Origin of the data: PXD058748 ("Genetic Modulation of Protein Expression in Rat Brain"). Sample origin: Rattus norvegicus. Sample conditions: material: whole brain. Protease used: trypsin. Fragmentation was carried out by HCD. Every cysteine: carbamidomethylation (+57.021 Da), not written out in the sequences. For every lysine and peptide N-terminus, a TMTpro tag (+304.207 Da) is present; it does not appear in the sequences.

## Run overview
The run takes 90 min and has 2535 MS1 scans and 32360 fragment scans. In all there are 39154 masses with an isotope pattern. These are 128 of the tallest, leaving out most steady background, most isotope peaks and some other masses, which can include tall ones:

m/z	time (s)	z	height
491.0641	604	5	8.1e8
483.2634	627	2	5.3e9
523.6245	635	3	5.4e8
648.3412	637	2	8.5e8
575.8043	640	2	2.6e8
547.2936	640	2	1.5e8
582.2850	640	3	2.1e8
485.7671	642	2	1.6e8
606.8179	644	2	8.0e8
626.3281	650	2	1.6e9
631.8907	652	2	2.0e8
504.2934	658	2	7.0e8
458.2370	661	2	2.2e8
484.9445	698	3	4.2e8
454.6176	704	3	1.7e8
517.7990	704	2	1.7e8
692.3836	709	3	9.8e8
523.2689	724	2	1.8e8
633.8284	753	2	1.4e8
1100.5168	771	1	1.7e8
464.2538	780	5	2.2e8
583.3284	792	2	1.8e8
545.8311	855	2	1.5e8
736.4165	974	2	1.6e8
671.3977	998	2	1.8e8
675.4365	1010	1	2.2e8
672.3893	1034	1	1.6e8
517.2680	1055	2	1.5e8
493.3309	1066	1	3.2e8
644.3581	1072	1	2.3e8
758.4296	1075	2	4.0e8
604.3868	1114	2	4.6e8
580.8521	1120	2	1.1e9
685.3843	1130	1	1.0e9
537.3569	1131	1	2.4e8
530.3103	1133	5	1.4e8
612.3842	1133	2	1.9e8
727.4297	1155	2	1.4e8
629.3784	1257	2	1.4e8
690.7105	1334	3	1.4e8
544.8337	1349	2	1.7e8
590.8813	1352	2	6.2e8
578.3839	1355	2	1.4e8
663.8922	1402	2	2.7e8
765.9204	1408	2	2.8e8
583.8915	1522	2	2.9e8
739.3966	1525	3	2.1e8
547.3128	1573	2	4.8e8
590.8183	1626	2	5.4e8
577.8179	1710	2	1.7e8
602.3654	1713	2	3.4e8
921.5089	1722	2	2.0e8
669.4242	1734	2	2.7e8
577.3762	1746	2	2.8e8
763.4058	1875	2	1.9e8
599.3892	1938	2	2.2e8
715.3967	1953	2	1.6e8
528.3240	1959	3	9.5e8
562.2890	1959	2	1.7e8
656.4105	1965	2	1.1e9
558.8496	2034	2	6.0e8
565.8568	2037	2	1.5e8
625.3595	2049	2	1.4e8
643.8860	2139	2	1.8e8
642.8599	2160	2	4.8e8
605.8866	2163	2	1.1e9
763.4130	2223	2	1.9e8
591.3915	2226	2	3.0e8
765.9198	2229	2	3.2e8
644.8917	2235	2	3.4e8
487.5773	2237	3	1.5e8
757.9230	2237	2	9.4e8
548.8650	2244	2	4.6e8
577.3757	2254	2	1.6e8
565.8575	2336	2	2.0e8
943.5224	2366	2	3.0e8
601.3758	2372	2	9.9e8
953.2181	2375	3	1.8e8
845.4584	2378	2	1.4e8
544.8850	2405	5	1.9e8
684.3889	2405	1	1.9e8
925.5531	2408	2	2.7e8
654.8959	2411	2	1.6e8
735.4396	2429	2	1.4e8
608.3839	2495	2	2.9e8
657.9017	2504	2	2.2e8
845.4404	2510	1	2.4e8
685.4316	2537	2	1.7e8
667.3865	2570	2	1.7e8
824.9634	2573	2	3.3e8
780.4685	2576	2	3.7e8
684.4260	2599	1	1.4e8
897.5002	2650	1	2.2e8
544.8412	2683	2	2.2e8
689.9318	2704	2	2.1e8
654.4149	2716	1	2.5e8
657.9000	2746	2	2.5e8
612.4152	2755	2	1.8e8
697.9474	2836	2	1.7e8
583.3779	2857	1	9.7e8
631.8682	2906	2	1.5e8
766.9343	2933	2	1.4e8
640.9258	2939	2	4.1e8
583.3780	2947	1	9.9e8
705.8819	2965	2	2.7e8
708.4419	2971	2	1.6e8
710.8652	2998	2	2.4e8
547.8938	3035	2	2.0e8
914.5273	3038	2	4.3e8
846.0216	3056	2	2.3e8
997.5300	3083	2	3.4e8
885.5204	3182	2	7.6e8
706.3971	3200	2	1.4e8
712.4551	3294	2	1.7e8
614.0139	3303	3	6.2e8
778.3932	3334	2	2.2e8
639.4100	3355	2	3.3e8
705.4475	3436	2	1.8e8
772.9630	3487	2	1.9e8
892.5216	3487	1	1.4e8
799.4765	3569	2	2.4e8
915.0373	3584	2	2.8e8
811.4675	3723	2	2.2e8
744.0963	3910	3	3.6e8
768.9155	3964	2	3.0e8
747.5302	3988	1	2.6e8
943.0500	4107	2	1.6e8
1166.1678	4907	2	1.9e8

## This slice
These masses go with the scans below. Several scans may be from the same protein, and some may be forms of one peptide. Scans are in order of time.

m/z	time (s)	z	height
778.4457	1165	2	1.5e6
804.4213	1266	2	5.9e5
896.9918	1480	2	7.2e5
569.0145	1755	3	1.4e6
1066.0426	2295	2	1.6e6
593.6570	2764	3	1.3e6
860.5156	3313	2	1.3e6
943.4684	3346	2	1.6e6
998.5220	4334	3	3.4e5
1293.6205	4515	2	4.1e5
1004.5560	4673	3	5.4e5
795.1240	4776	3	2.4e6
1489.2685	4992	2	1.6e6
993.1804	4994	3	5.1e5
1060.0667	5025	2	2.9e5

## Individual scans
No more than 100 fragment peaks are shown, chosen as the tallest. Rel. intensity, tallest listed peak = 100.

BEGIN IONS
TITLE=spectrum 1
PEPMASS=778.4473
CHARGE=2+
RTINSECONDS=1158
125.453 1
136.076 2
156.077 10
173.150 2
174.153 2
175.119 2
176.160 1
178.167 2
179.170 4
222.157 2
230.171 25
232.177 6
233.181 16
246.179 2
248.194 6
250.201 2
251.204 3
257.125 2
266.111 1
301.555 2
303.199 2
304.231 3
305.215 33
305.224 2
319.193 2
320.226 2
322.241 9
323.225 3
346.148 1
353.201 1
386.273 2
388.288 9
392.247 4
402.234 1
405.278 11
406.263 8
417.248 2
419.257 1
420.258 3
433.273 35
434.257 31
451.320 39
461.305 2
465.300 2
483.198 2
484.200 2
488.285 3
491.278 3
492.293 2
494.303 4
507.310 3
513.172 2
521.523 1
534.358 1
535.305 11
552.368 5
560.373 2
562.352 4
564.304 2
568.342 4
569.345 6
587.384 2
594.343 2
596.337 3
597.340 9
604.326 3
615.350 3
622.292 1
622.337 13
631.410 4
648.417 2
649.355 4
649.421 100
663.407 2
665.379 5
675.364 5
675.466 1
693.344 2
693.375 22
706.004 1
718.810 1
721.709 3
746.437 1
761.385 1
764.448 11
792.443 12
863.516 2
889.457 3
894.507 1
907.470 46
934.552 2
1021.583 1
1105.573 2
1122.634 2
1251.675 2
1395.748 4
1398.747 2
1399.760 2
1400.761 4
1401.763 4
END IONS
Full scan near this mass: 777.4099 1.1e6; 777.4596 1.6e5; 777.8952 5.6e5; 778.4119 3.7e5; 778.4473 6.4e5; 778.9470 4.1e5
Likeliest peptide: ETSAVDPTK, near certain
Protein: Ribosomal protein S6 kinase delta-1 (Rps6kc1, A0A0G2KB60)
Peaks accounted for: [(305.215, "cleaved tag"), (406.263, "a1"), (434.257, "b1"), (451.320, "y1"), (507.310, "a2"), (534.358, "y2-H2O"), (535.305, "b2"), (552.368, "y2"), (594.343, "a3"), (604.326, "b3-H2O"), (622.337, "b3"), (631.410, "y3-H2O"), (649.421, "y3"), (665.379, "a4"), (675.364, "b4-H2O"), (693.375, "b4"), (746.437, "y4-H2O"), (764.448, "y4"), (792.443, "b5"), (863.516, "y5"), (889.457, "b6-H2O"), (907.470, "b6"), (934.552, "y6"), (1021.583, "y7"), (1105.573, "b8"), (1122.634, "y8")]

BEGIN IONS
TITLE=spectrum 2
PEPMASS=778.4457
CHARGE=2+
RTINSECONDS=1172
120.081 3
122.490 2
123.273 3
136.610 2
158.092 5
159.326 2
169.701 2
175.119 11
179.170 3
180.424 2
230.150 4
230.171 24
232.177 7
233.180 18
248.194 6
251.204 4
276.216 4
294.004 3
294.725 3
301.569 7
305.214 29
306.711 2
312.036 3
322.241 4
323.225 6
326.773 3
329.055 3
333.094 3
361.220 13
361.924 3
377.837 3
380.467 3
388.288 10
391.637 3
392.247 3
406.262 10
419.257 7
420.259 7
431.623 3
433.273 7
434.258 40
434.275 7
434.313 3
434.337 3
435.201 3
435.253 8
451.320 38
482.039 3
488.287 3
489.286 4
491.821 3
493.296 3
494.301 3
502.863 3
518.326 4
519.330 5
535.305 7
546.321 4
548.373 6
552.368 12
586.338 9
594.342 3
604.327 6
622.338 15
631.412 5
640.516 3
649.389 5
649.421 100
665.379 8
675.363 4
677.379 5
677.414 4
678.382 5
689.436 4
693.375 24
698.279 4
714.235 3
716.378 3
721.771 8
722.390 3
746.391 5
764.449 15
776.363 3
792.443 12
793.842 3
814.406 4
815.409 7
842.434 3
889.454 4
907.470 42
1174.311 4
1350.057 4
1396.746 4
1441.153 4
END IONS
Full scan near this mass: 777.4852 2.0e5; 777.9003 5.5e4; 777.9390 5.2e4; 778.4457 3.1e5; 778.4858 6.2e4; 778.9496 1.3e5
Same precursor as scan 1 and at about the same time. Shared peaks include that scan's b3, b4, b5, b6, y1, y2, y3 and y4.
Likeliest peptide: ETSAVDPTK, near certain
Protein: Ribosomal protein S6 kinase delta-1 (Rps6kc1, A0A0G2KB60)
Peaks accounted for: [(305.214, "cleaved tag"), (406.262, "a1"), (434.258, "b1"), (451.320, "y1"), (535.305, "b2"), (552.368, "y2"), (594.342, "a3"), (604.327, "b3-H2O"), (622.338, "b3"), (631.412, "y3-H2O"), (649.421, "y3"), (665.379, "a4"), (675.363, "b4-H2O"), (693.375, "b4"), (764.449, "y4"), (792.443, "b5"), (889.454, "b6-H2O"), (907.470, "b6")]

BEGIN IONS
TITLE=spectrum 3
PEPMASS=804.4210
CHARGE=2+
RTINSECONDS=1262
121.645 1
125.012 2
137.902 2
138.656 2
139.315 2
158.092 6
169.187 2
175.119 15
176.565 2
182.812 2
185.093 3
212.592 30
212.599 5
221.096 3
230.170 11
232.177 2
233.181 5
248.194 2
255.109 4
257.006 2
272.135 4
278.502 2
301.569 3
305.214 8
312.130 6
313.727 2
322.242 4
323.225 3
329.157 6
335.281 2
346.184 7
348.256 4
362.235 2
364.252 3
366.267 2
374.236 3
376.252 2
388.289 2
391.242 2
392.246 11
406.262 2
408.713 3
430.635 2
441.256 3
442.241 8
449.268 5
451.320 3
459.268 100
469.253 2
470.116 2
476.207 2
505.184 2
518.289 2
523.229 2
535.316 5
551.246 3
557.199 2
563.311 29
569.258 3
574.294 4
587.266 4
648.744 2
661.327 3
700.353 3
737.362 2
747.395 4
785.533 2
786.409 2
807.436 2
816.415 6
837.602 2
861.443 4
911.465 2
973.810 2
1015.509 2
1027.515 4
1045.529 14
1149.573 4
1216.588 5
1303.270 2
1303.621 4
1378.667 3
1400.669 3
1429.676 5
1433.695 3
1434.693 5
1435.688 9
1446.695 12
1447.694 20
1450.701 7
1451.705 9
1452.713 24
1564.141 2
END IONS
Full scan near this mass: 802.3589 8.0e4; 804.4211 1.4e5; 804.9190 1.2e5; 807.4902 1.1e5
Likeliest peptide: SGNPSSLSDIGNR, near certain
Protein: Voltage-dependent L-type calcium channel subunit beta-3 (Cacnb3, P54287)
Peaks accounted for: [(158.092, "y1-NH3"), (175.119, "y1"), (185.093, "int(PS)"), (272.135, "y2-NH3"), (305.214, "cleaved tag"), (329.157, "y3-NH3"), (346.184, "y3"), (364.252, "a1"), (392.246, "b1"), (441.256, "y4-H2O"), (442.241, "y4-NH3"), (449.268, "b2"), (459.268, "y4"), (535.316, "a3"), (563.311, "b3"), (574.294, "y5"), (587.266, "int(PSSLSD)"), (661.327, "y6"), (747.395, "b5"), (816.415, "b6-H2O"), (861.443, "y8"), (1027.515, "y10-H2O"), (1045.529, "y10"), (1149.573, "b9"), (1216.588, "y12")]

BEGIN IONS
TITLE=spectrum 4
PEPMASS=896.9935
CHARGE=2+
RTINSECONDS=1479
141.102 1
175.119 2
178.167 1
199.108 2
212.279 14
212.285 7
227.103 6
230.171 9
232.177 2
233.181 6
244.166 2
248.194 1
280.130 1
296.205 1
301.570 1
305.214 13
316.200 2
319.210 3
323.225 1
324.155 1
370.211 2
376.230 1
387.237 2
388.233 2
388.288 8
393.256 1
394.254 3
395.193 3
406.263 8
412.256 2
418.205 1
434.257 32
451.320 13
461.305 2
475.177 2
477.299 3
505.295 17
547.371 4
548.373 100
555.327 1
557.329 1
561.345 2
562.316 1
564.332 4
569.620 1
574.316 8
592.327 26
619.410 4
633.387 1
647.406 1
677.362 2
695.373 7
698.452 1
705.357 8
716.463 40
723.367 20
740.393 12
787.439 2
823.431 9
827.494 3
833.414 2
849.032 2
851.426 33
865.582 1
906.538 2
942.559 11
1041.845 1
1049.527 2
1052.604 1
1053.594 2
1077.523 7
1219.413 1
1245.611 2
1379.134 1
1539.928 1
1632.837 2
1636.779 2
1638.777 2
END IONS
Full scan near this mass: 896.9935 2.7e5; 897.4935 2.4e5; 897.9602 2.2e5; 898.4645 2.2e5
Likeliest peptide: EASMQPEPAPK, near certain
Protein: Inter-alpha-trypsin inhibitor heavy chain 5 (Itih5, M0RAR2)
Peaks accounted for: [(199.108, "int(PE-CO)"), (227.103, "int(PE)"), (305.214, "cleaved tag"), (324.155, "int(PEP)"), (395.193, "int(PEPA)"), (406.263, "a1"), (434.257, "b1"), (451.320, "y1"), (477.299, "a2"), (505.295, "b2"), (548.373, "y2"), (564.332, "a3"), (574.316, "b3-H2O"), (592.327, "b3"), (619.410, "y3"), (695.373, "a4"), (698.452, "y4-H2O"), (705.357, "b4-H2O"), (716.463, "y4"), (723.367, "b4"), (823.431, "a5"), (827.494, "y5-H2O"), (833.414, "b5-H2O"), (851.426, "b5"), (942.559, "y6"), (1049.527, "a7"), (1052.604, "y7-H2O"), (1053.594, "y7-NH3"), (1077.523, "b7"), (1245.611, "b9")]

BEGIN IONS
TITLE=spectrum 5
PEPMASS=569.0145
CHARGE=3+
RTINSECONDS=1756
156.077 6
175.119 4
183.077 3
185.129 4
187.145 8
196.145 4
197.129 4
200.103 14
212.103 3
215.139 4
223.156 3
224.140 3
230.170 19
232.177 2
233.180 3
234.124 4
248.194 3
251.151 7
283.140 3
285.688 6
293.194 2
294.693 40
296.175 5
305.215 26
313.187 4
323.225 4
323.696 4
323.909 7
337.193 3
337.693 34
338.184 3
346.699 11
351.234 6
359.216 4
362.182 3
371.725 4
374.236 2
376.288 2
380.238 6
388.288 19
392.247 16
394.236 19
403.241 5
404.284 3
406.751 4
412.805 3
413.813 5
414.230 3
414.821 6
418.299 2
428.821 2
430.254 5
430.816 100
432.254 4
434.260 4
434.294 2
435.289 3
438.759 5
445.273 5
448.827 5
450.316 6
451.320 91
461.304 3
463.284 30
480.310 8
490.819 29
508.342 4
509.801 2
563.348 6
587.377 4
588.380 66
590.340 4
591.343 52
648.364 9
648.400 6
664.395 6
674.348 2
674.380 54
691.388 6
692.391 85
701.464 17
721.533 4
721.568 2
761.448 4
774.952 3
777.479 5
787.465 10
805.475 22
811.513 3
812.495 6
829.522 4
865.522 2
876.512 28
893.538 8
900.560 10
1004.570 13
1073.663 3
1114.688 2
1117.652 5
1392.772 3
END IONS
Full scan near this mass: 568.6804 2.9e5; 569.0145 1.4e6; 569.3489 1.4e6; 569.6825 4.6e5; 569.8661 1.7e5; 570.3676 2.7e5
Likeliest peptide: SAQTIAQLHK, near certain
Protein: Transmembrane and coiled-coil domain family 2 (Tmcc2, D3ZE26)
Peaks accounted for: [(185.129, "int(IA)"), (187.145, "int(TI-CO)"), (197.129, "int(TI-H2O)"), (200.103, "int(AQ)"), (215.139, "int(TI)"), (223.156, "int(LH-CO)"), (251.151, "int(LH)"), (294.693, "y2²⁺"), (305.215, "cleaved tag"), (313.187, "int(IAQ)"), (351.234, "y3²⁺"), (392.247, "b1"), (406.751, "y4-NH3²⁺"), (434.294, "y1-NH3"), (435.289, "a2"), (445.273, "b2-H2O"), (451.320, "y1"), (463.284, "b2"), (588.380, "y2"), (591.343, "b3"), (664.395, "a4"), (674.380, "b4-H2O"), (692.391, "b4"), (701.464, "y3"), (777.479, "a5"), (787.465, "b5-H2O"), (805.475, "b5"), (811.513, "y4-H2O"), (812.495, "y4-NH3"), (829.522, "y4"), (876.512, "b6"), (900.560, "y5"), (1004.570, "b7"), (1114.688, "y7"), (1117.652, "b8")]

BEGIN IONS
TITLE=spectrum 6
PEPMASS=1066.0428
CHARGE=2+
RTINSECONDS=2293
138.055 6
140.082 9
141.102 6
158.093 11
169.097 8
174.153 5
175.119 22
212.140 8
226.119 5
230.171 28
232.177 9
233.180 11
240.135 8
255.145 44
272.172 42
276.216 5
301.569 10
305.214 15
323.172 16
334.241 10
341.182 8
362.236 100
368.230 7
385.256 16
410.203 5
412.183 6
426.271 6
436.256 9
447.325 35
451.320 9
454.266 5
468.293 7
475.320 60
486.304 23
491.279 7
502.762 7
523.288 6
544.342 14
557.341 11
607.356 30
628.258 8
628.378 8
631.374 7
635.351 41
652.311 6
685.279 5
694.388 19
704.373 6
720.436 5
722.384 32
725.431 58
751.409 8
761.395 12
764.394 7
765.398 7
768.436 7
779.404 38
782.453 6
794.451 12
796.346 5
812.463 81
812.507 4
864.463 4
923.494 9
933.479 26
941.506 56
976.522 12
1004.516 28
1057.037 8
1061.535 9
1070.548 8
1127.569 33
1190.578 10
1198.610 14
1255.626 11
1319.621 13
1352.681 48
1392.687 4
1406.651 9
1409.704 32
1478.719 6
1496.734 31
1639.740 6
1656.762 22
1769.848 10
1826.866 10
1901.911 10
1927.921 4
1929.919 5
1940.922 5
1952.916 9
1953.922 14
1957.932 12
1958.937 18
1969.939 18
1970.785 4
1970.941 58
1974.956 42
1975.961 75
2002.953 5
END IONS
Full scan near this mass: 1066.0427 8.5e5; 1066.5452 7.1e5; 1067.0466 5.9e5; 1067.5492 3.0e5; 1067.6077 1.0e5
Likeliest peptide: GLCSGPGAGEESPAATLPR, near certain
Protein: Membrane-associated progesterone receptor component 2 (Pgrmc2, Q5XIU9)
Peaks accounted for: [(141.102, "int(PA-CO)"), (158.093, "y1-NH3"), (169.097, "int(PA)"), (175.119, "y1"), (226.119, "int(PGA)"), (240.135, "int(PAA)"), (255.145, "y2-NH3"), (272.172, "y2"), (305.214, "cleaved tag"), (334.241, "a1"), (341.182, "int(PAAT)"), (362.236, "b1"), (368.230, "y3-NH3"), (385.256, "y3"), (412.183, "int(PGAGE)"), (447.325, "a2"), (454.266, "int(PAATL)"), (468.293, "y4-H2O"), (475.320, "b2"), (486.304, "y4"), (557.341, "y5"), (607.356, "a3"), (628.378, "y6"), (635.351, "b3"), (694.388, "a4"), (704.373, "b4-H2O"), (722.384, "b4"), (725.431, "y7"), (751.409, "a5"), (761.395, "b5-H2O"), (779.404, "b5"), (794.451, "y8-H2O"), (812.463, "y8"), (923.494, "y9-H2O"), (933.479, "b7"), (941.506, "y9"), (976.522, "a8"), (1004.516, "b8"), (1057.037, "prec-H2O²⁺"), (1061.535, "b9"), (1070.548, "y10"), (1127.569, "y11"), (1190.578, "b10"), (1198.610, "y12"), (1255.626, "y13"), (1319.621, "b11"), (1352.681, "y14"), (1392.687, "y15-NH3"), (1406.651, "b12"), (1409.704, "y15"), (1478.719, "y16-H2O"), (1496.734, "y16"), (1639.740, "y17-NH3"), (1656.762, "y17"), (1769.848, "y18")]

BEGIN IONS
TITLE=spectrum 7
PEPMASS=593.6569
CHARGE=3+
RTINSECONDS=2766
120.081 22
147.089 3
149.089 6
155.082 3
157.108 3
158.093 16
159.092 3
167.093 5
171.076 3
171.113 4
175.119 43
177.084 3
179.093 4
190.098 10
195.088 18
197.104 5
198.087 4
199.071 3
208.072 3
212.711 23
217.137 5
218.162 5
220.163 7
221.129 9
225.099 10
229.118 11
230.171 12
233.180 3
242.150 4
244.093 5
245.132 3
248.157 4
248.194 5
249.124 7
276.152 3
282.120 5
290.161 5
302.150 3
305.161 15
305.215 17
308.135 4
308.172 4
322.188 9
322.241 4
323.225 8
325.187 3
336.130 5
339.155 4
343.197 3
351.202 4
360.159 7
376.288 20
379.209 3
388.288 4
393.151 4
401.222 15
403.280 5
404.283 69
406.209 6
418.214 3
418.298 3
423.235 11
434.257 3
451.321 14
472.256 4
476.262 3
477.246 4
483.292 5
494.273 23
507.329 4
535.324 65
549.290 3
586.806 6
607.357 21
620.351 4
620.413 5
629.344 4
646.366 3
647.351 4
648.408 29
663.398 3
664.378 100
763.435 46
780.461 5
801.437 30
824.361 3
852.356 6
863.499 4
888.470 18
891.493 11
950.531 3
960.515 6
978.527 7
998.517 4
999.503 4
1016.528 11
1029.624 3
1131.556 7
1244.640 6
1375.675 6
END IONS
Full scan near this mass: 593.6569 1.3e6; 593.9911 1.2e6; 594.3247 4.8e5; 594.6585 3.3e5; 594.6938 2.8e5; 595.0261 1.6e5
Likeliest peptide: VMLDQSHGLATFR, near certain
Protein: Gamma-glutamylaminecyclotransferase (Ggact, Q4KM86)
Peaks accounted for: [(120.081, "imm. F"), (157.108, "y1-H2O"), (158.093, "y1-NH3"), (167.093, "int(HG-CO)"), (171.113, "int(GL)"), (175.119, "y1"), (195.088, "int(HG)"), (197.104, "int(SH-CO)"), (217.137, "int(ML-CO)"), (221.129, "int(TF-CO)"), (225.099, "int(SH)"), (229.118, "int(LD)"), (242.150, "int(GLA)"), (244.093, "int(DQ)"), (245.132, "int(ML)"), (249.124, "int(TF)"), (282.120, "int(SHG)"), (305.161, "y2-NH3"), (305.215, "cleaved tag"), (308.172, "int(HGL)"), (322.188, "y2"), (343.197, "int(GLAT)"), (360.159, "int(MLD)"), (376.288, "a1"), (379.209, "int(HGLA)"), (401.222, "y7²⁺"), (404.283, "b1"), (406.209, "y3-NH3"), (423.235, "y3"), (476.262, "y4-H2O"), (477.246, "y4-NH3"), (494.273, "y4"), (507.329, "a2"), (535.324, "b2"), (549.290, "b7-H2O²⁺"), (586.806, "b8²⁺"), (607.357, "y5"), (620.413, "a3"), (646.366, "y6-H2O"), (647.351, "y6-NH3"), (648.408, "b3"), (664.378, "y6"), (763.435, "b4"), (801.437, "y7"), (863.499, "a5"), (888.470, "y8"), (891.493, "b5"), (950.531, "a6"), (960.515, "b6-H2O"), (978.527, "b6"), (998.517, "y9-H2O"), (999.503, "y9-NH3"), (1016.528, "y9"), (1131.556, "y10"), (1244.640, "y11"), (1375.675, "y12")]

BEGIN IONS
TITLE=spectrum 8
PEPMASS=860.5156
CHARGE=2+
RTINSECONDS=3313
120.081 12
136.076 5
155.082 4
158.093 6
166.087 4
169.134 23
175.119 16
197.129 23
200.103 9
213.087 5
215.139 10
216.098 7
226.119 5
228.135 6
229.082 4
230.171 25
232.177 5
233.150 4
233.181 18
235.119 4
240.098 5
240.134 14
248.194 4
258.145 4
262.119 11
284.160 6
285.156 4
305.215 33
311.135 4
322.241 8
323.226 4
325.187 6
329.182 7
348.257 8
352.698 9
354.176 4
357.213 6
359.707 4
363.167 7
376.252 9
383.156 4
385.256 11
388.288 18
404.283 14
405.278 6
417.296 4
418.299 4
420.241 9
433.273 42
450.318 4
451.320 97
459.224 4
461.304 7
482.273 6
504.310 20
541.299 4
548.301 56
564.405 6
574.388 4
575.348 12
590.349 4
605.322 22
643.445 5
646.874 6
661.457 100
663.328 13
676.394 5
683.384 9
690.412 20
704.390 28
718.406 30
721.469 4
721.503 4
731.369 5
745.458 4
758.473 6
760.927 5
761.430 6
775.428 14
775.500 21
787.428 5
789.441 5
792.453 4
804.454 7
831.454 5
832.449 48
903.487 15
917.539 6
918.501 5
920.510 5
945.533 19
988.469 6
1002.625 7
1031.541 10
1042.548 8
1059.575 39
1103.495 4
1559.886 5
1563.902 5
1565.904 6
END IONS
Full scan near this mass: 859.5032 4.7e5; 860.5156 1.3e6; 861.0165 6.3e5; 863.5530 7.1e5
Likeliest peptide: QDGLNLNPLK, near certain
Protein: Protein CMSS1 (Cmss1, Q5FVR6)
Peaks accounted for: [(228.135, "int(LN)"), (285.156, "int(GLN)"), (305.215, "cleaved tag"), (325.187, "int(LNP)"), (405.278, "a1"), (433.273, "b1"), (451.320, "y1"), (548.301, "b2"), (564.405, "y2"), (605.322, "b3"), (643.445, "y3-H2O"), (661.457, "y3"), (690.412, "a4"), (718.406, "b4"), (758.473, "y4-NH3"), (775.500, "y4"), (804.454, "a5"), (832.449, "b5"), (917.539, "a6"), (945.533, "b6"), (1002.625, "y6"), (1042.548, "b7-NH3"), (1059.575, "b7")]

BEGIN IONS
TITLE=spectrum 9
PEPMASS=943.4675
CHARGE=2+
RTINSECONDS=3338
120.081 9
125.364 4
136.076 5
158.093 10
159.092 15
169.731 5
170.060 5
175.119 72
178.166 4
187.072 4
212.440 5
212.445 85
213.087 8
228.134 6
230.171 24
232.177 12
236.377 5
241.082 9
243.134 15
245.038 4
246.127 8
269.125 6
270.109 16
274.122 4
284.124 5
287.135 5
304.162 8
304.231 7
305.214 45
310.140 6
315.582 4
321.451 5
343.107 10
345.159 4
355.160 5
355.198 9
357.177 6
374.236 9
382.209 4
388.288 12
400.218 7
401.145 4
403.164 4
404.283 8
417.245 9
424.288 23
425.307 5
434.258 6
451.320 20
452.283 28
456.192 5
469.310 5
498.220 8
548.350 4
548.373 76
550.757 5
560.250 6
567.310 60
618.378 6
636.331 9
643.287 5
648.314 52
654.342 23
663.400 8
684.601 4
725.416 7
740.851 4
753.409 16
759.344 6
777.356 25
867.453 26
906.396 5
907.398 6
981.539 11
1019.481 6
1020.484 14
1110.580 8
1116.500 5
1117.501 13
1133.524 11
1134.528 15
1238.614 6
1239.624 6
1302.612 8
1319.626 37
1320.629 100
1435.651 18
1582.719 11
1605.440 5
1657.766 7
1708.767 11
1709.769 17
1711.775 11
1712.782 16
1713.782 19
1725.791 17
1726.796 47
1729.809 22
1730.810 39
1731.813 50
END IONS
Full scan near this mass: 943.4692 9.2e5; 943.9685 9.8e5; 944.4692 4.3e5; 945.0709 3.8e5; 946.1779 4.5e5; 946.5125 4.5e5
Likeliest peptide: FDSVNLEEACLER, near certain
Protein: Adenylate cyclase type 9 (Adcy9, M0R5U4)
Peaks accounted for: [(120.081, "imm. F"), (158.093, "y1-NH3"), (175.119, "y1"), (287.135, "y2-NH3"), (304.162, "y2"), (305.214, "cleaved tag"), (345.159, "int(ACL)"), (357.177, "int(NLE)"), (400.218, "y3-NH3"), (403.164, "int(CLE)"), (417.245, "y3"), (424.288, "a1"), (452.283, "b1"), (560.250, "y4-NH3"), (567.310, "b2"), (636.331, "b3-H2O"), (648.314, "y5"), (654.342, "b3"), (725.416, "a4"), (753.409, "b4"), (759.344, "y6-H2O"), (777.356, "y6"), (867.453, "b5"), (906.396, "y7"), (1019.481, "y8"), (1116.500, "y9-NH3"), (1133.524, "y9"), (1134.528, "y9 iso1"), (1238.614, "b8"), (1239.624, "b8 iso1"), (1319.626, "y11")]

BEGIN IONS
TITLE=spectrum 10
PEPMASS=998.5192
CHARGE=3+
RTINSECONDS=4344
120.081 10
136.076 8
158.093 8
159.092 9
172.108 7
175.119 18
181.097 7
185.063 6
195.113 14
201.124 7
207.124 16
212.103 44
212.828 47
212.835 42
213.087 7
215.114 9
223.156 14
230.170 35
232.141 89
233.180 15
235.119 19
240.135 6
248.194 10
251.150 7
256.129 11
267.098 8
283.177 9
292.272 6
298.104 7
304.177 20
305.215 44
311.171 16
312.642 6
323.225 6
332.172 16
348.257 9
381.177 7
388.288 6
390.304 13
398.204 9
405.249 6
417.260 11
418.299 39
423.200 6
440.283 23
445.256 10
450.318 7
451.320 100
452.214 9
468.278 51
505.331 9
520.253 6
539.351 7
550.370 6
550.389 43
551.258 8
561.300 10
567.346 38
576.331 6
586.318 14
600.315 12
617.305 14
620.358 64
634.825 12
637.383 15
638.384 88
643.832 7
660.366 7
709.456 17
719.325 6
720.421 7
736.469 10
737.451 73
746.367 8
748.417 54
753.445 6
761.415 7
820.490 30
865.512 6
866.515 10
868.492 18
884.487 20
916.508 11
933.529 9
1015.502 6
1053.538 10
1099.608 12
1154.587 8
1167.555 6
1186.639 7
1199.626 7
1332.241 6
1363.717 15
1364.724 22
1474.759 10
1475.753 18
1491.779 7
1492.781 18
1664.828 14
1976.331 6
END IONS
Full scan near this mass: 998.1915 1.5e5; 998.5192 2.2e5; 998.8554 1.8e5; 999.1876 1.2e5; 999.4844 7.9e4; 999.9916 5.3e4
Likeliest peptide: LSDQPAM(ox)EASFPNVSSFEWVK, very likely
Protein: Prolyl endopeptidase-like (Prepl, Q5HZA6)
Peaks accounted for: [(120.081, "imm. F"), (159.092, "imm. W"), (305.215, "cleaved tag"), (311.171, "int(PNV)"), (390.304, "a1"), (398.204, "int(PNVS)"), (418.299, "b1"), (451.320, "y1"), (505.331, "b2"), (550.389, "y2"), (620.358, "b3"), (720.421, "a4"), (736.469, "y3"), (748.417, "b4"), (865.512, "y4"), (916.508, "b6"), (1099.608, "y6"), (1186.639, "y7"), (1199.626, "b9-CH4SO")]

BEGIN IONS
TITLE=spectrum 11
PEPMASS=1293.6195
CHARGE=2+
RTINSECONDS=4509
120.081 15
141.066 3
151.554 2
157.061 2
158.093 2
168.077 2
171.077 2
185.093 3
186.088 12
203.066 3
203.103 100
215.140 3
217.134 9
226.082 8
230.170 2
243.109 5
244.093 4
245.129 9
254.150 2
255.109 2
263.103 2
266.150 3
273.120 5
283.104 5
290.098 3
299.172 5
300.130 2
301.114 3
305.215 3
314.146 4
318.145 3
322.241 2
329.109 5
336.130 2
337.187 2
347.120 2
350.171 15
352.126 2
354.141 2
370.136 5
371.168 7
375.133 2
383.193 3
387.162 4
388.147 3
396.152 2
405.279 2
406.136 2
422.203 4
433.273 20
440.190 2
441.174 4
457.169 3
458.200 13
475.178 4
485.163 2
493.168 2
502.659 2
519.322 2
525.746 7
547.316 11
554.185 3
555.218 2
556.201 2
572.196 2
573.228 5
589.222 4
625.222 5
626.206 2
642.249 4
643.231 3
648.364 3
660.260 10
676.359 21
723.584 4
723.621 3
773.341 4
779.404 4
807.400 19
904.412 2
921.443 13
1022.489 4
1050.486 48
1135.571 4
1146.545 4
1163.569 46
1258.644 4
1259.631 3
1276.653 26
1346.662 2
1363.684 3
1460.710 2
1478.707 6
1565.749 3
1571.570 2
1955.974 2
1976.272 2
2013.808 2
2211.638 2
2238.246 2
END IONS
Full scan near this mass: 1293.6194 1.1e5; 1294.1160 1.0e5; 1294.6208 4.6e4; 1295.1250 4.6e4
Likeliest peptide: QNEMNELISDSGQNAITSFPS, near certain
Protein: Gap junction protein (Gjb6, A6KHB2)
Peaks accounted for: [(120.081, "imm. F"), (158.093, "int(GQ-CO)"), (185.093, "y2-H2O"), (186.088, "int(GQ)"), (203.066, "int(SD)"), (203.103, "y2"), (215.140, "int(IT)"), (217.134, "int(FP-CO)"), (226.082, "int(NE-H2O)"), (243.109, "int(QN)"), (244.093, "int(NE)"), (245.129, "int(FP)"), (255.109, "int(SGQ-H2O)"), (273.120, "int(SGQ)"), (290.098, "int(SDS)"), (299.172, "int(NAI)"), (300.130, "int(GQN)"), (305.215, "cleaved tag"), (314.146, "int(QNA)"), (347.120, "int(SDSG)"), (350.171, "y3"), (371.168, "int(GQNA)"), (375.133, "int(NEM)"), (387.162, "int(SGQN)"), (388.147, "int(DSGQ)"), (405.279, "a1"), (433.273, "b1"), (519.322, "a2"), (547.316, "b2"), (648.364, "a3"), (676.359, "b3"), (779.404, "a4"), (807.400, "b4"), (904.412, "b5-NH3"), (921.443, "b5"), (1022.489, "a6"), (1050.486, "b6"), (1135.571, "a7"), (1146.545, "b7-NH3"), (1163.569, "b7"), (1258.644, "b8-H2O"), (1259.631, "b8-NH3"), (1276.653, "b8"), (1346.662, "b9-NH3"), (1363.684, "b9"), (1460.710, "b10-H2O"), (1478.707, "b10"), (1565.749, "b11")]

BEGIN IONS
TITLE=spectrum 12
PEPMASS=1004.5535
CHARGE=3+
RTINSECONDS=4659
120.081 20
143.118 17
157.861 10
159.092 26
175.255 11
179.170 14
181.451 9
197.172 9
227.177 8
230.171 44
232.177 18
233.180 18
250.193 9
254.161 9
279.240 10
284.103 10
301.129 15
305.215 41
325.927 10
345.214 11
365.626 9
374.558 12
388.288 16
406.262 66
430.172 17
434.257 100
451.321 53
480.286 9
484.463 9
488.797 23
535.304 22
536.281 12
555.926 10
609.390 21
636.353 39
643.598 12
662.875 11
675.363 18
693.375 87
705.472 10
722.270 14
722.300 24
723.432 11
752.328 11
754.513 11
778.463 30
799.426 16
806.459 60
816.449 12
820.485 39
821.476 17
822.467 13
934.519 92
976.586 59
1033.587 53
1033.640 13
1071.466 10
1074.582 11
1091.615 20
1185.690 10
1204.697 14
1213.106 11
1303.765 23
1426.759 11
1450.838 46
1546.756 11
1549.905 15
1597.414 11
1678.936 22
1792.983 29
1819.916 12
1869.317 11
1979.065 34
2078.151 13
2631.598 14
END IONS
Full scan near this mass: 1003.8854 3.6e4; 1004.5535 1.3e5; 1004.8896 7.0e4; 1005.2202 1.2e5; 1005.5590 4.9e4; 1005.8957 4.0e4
Likeliest peptide: ETTGIQVWNEVFVIDRPNGTK, near certain
Protein: Atlastin GTPase 2 (Atl2, A0ABK0L7Q4)
Peaks accounted for: [(120.081, "imm. F"), (159.092, "imm. W"), (254.161, "int(RP)"), (301.129, "int(WN)"), (305.215, "cleaved tag"), (406.262, "a1"), (430.172, "int(WNE)"), (434.257, "b1"), (451.321, "y1"), (480.286, "y6-NH3²⁺"), (488.797, "y6²⁺"), (535.304, "b2"), (609.390, "y3"), (636.353, "b3"), (675.363, "b4-H2O"), (693.375, "b4"), (723.432, "y4"), (778.463, "a5"), (806.459, "b5"), (820.485, "y5"), (934.519, "b6"), (976.586, "y6"), (1033.587, "b7"), (1074.582, "y7-NH3"), (1091.615, "y7"), (1204.697, "y8"), (1303.765, "y9"), (1450.838, "y10"), (1549.905, "y11"), (1678.936, "y12"), (1792.983, "y13"), (1979.065, "y14"), (2078.151, "y15")]

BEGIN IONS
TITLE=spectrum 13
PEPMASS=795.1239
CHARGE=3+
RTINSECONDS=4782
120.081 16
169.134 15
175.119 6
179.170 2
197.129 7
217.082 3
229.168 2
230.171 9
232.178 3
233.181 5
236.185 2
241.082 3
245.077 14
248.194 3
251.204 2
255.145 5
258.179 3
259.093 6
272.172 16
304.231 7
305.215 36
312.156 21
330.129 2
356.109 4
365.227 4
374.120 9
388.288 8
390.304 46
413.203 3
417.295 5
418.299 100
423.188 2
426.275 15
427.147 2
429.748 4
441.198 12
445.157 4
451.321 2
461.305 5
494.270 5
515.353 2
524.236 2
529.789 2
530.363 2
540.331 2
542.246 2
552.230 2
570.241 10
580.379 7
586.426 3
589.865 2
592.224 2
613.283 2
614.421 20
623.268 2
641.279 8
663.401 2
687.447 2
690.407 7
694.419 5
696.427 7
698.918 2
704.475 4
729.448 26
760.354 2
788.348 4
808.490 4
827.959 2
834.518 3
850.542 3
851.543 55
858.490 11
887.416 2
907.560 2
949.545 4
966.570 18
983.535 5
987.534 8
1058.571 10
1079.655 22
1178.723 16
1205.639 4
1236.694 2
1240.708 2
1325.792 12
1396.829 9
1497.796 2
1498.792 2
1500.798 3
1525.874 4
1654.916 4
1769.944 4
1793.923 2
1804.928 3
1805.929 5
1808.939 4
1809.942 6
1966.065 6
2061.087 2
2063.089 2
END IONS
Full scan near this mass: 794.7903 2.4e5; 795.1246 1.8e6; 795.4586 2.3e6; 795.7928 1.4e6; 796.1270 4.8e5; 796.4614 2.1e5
Likeliest peptide: LPVDEEAFVIDFKPR, near certain
Protein: Peptidylglycine alpha-amidating monooxygenase (Pam, P14925)
Peaks accounted for: [(120.081, "imm. F"), (169.134, "int(PV-CO)"), (175.119, "y1"), (197.129, "int(PV)"), (217.082, "int(DE-CO)"), (241.082, "int(EE-H2O)"), (245.077, "int(DE)"), (255.145, "y2-NH3"), (259.093, "int(EE)"), (272.172, "y2"), (305.215, "cleaved tag"), (312.156, "int(PVD)"), (330.129, "int(EEA)"), (356.109, "int(DEE-H2O)"), (374.120, "int(DEE)"), (390.304, "a1"), (418.299, "b1"), (426.275, "y4²⁺"), (441.198, "int(PVDE)"), (445.157, "int(DEEA)"), (515.353, "b2"), (530.363, "int(KP)"), (540.331, "y6²⁺"), (570.241, "int(PVDEE)"), (580.379, "int(FK)"), (586.426, "a3"), (589.865, "y7²⁺"), (614.421, "b3"), (641.279, "int(PVDEEA)"), (663.401, "y8²⁺"), (687.447, "y3-NH3"), (690.407, "y9-NH3²⁺"), (698.918, "y9²⁺"), (704.475, "y3"), (729.448, "b4"), (808.490, "int(IDFK)"), (827.959, "y11²⁺"), (834.518, "y4-NH3"), (851.543, "y4"), (858.490, "b5"), (949.545, "y5-NH3"), (966.570, "y5"), (983.535, "y14²⁺"), (987.534, "b6"), (1058.571, "b7"), (1079.655, "y6"), (1178.723, "y7"), (1205.639, "b8"), (1325.792, "y8"), (1396.829, "y9"), (1525.874, "y10"), (1654.916, "y11"), (1769.944, "y12"), (1966.065, "y14")]

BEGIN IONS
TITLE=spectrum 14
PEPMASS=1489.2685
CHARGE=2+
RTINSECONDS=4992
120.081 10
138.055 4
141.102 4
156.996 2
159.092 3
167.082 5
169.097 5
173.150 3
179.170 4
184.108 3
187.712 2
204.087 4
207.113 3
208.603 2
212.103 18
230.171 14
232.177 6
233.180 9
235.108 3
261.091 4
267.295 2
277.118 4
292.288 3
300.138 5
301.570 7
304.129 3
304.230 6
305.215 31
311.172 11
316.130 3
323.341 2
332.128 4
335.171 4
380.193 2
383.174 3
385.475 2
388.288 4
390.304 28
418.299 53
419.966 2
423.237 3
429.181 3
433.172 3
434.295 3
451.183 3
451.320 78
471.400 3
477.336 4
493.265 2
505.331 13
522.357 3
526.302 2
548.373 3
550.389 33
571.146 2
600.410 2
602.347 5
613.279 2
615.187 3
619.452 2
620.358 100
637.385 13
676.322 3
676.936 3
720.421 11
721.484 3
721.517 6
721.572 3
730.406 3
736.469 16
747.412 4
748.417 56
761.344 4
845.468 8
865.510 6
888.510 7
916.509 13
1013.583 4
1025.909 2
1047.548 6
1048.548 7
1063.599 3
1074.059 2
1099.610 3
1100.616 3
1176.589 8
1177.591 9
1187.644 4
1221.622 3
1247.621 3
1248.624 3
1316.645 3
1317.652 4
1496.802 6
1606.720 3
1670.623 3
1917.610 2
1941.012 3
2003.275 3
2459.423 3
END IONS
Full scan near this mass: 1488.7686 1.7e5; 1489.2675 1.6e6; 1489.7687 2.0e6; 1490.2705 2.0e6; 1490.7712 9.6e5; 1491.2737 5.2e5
Relative to scan 10, this peptide measures about 16.01 Da lighter. Recurring here: that scan's b3, b4, b6, y1, y2, y3, y4 and y6.
Likeliest peptide: LSDQPAMEASFPNVSSFEWVK, near certain
Protein: Prolyl endopeptidase-like (Prepl, Q5HZA6)
Peaks accounted for: [(120.081, "imm. F"), (141.102, "int(PA-CO)"), (159.092, "imm. W"), (169.097, "int(PA)"), (184.108, "int(PN-CO)"), (207.113, "int(SF-CO)"), (212.103, "int(PN)"), (235.108, "int(SF)"), (261.091, "int(ME)"), (277.118, "int(FE)"), (300.138, "int(PAM)"), (305.215, "cleaved tag"), (311.172, "int(PNV)"), (316.130, "int(EW)"), (332.128, "int(AME)"), (390.304, "a1"), (418.299, "b1"), (429.181, "int(PAME)"), (434.295, "y1-NH3"), (451.183, "int(SSFE)"), (451.320, "y1"), (477.336, "a2"), (505.331, "b2"), (550.389, "y2"), (602.347, "b3-H2O"), (620.358, "b3"), (720.421, "a4"), (730.406, "b4-H2O"), (736.469, "y3"), (748.417, "b4"), (845.468, "b5"), (865.510, "y4"), (888.510, "a6"), (916.509, "b6"), (1047.548, "b7"), (1048.548, "b7 iso1"), (1099.610, "y6"), (1100.616, "y6 iso1"), (1176.589, "b8"), (1177.591, "b8 iso1"), (1247.621, "b9"), (1248.624, "b9 iso1"), (1316.645, "b10-H2O"), (1317.652, "b10-H2O iso1"), (1496.802, "y10")]

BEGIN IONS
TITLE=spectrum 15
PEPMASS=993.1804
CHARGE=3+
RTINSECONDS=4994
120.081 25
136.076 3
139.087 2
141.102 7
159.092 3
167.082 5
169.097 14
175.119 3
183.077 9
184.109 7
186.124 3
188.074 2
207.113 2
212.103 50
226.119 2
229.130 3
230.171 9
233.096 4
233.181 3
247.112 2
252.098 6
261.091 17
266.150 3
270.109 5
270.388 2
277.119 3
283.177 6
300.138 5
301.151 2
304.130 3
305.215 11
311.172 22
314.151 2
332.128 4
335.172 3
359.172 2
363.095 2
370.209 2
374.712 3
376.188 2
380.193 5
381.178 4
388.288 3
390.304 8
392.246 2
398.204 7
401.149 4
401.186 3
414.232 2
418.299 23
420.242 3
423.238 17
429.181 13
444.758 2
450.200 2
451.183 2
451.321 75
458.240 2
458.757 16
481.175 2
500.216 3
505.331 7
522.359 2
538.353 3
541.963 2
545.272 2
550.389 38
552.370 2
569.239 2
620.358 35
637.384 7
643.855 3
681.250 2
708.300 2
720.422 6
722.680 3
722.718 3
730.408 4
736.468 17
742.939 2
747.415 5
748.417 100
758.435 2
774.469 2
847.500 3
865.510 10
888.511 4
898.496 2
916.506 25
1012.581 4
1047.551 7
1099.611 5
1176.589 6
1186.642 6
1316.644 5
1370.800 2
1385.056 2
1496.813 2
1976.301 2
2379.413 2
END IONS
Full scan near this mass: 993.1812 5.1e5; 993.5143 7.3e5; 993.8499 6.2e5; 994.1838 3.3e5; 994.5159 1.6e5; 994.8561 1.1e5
Same neutral mass as scan 14, in a different charge state and at about the same time. Shared peaks include that scan's b7, b8, y1, y2, y3, y4, y6 and y10.
Likeliest peptide: LSDQPAMEASFPNVSSFEWVK, near certain
Protein: Prolyl endopeptidase-like (Prepl, Q5HZA6)
Peaks accounted for: [(120.081, "imm. F"), (141.102, "int(PA-CO)"), (159.092, "imm. W"), (169.097, "int(PA)"), (184.109, "int(PN-CO)"), (212.103, "int(PN)"), (226.119, "int(QP)"), (233.096, "int(ME-CO)"), (261.091, "int(ME)"), (277.119, "int(FE)"), (300.138, "int(PAM)"), (301.151, "int(NVS)"), (305.215, "cleaved tag"), (311.172, "int(PNV)"), (332.128, "int(AME)"), (359.172, "int(FPN)"), (390.304, "a1"), (398.204, "int(PNVS)"), (418.299, "b1"), (429.181, "int(PAME)"), (451.183, "int(SSFE)"), (451.321, "y1"), (458.240, "int(FPNV)"), (500.216, "int(PAMEA)"), (505.331, "b2"), (550.389, "y2"), (620.358, "b3"), (720.422, "a4"), (730.408, "b4-H2O"), (736.468, "y3"), (748.417, "b4"), (847.500, "y4-H2O"), (865.510, "y4"), (888.511, "a6"), (898.496, "b6-H2O"), (916.506, "b6"), (1012.581, "y5"), (1047.551, "b7"), (1099.611, "y6"), (1176.589, "b8"), (1186.642, "y7"), (1316.644, "b10-H2O"), (1496.813, "y10")]

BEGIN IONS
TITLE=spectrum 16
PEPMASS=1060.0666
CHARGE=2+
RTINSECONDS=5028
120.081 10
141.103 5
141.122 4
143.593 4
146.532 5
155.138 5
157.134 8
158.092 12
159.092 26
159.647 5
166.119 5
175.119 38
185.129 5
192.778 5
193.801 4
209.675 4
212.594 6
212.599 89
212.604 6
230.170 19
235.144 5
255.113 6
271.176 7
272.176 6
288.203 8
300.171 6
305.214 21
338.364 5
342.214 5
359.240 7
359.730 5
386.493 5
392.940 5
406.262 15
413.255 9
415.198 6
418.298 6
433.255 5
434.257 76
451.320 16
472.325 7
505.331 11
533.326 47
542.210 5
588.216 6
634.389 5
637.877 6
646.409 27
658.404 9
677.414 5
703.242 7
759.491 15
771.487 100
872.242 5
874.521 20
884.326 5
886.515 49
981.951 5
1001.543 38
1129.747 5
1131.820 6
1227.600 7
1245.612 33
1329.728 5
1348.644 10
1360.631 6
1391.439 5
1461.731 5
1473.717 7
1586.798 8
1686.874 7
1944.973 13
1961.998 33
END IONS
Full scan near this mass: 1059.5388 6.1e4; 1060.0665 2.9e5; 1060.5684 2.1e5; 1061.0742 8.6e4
Likeliest peptide: EVLLDEDDDLWIALR, near certain
Protein: Syntaxin-binding protein 1 (Stxbp1, P61765)
Peaks accounted for: [(157.134, "int(IA-CO)"), (158.092, "y1-NH3"), (159.092, "imm. W"), (175.119, "y1"), (185.129, "int(IA)"), (271.176, "y2-NH3"), (272.176, "int(LW-CO)"), (288.203, "y2"), (300.171, "int(LW)"), (305.214, "cleaved tag"), (342.214, "y3-NH3"), (359.240, "y3"), (406.262, "a1"), (413.255, "int(LWI)"), (415.198, "int(DLW)"), (434.257, "b1"), (472.325, "y4"), (505.331, "a2"), (533.326, "b2"), (646.409, "b3"), (658.404, "y5"), (759.491, "b4"), (771.487, "y6"), (874.521, "b5"), (886.515, "y7"), (1001.543, "y8"), (1227.600, "y10-H2O"), (1245.612, "y10"), (1348.644, "b9"), (1360.631, "y11"), (1461.731, "b10"), (1473.717, "y12"), (1586.798, "y13")]

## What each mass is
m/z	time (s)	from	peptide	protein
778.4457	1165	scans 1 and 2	ETSAVDPTK	Rps6kc1
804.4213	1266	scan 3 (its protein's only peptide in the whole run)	SGNPSSLSDIGNR	Cacnb3 (rests on one peptide)
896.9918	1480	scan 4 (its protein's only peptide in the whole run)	EASMQPEPAPK	Itih5 (rests on one peptide)
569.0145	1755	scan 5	SAQTIAQLHK	Tmcc2
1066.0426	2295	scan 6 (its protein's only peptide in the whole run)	GLCSGPGAGEESPAATLPR	Pgrmc2 (rests on one peptide)
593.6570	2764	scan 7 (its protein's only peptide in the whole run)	VMLDQSHGLATFR	Ggact (rests on one peptide)
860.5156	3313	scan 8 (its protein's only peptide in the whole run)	QDGLNLNPLK	Cmss1 (rests on one peptide)
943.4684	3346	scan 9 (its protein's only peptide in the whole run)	FDSVNLEEACLER	Adcy9 (rests on one peptide)
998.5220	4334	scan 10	LSDQPAM(ox)EASFPNVSSFEWVK	Prepl
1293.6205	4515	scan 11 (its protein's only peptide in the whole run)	QNEMNELISDSGQNAITSFPS	Gjb6 (rests on one peptide)
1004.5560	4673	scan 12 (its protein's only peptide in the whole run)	ETTGIQVWNEVFVIDRPNGTK	Atl2 (rests on one peptide)
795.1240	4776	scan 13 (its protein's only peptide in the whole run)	LPVDEEAFVIDFKPR	Pam (rests on one peptide)
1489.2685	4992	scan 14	LSDQPAMEASFPNVSSFEWVK	Prepl
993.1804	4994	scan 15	LSDQPAMEASFPNVSSFEWVK	Prepl
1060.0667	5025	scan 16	EVLLDEDDDLWIALR	Stxbp1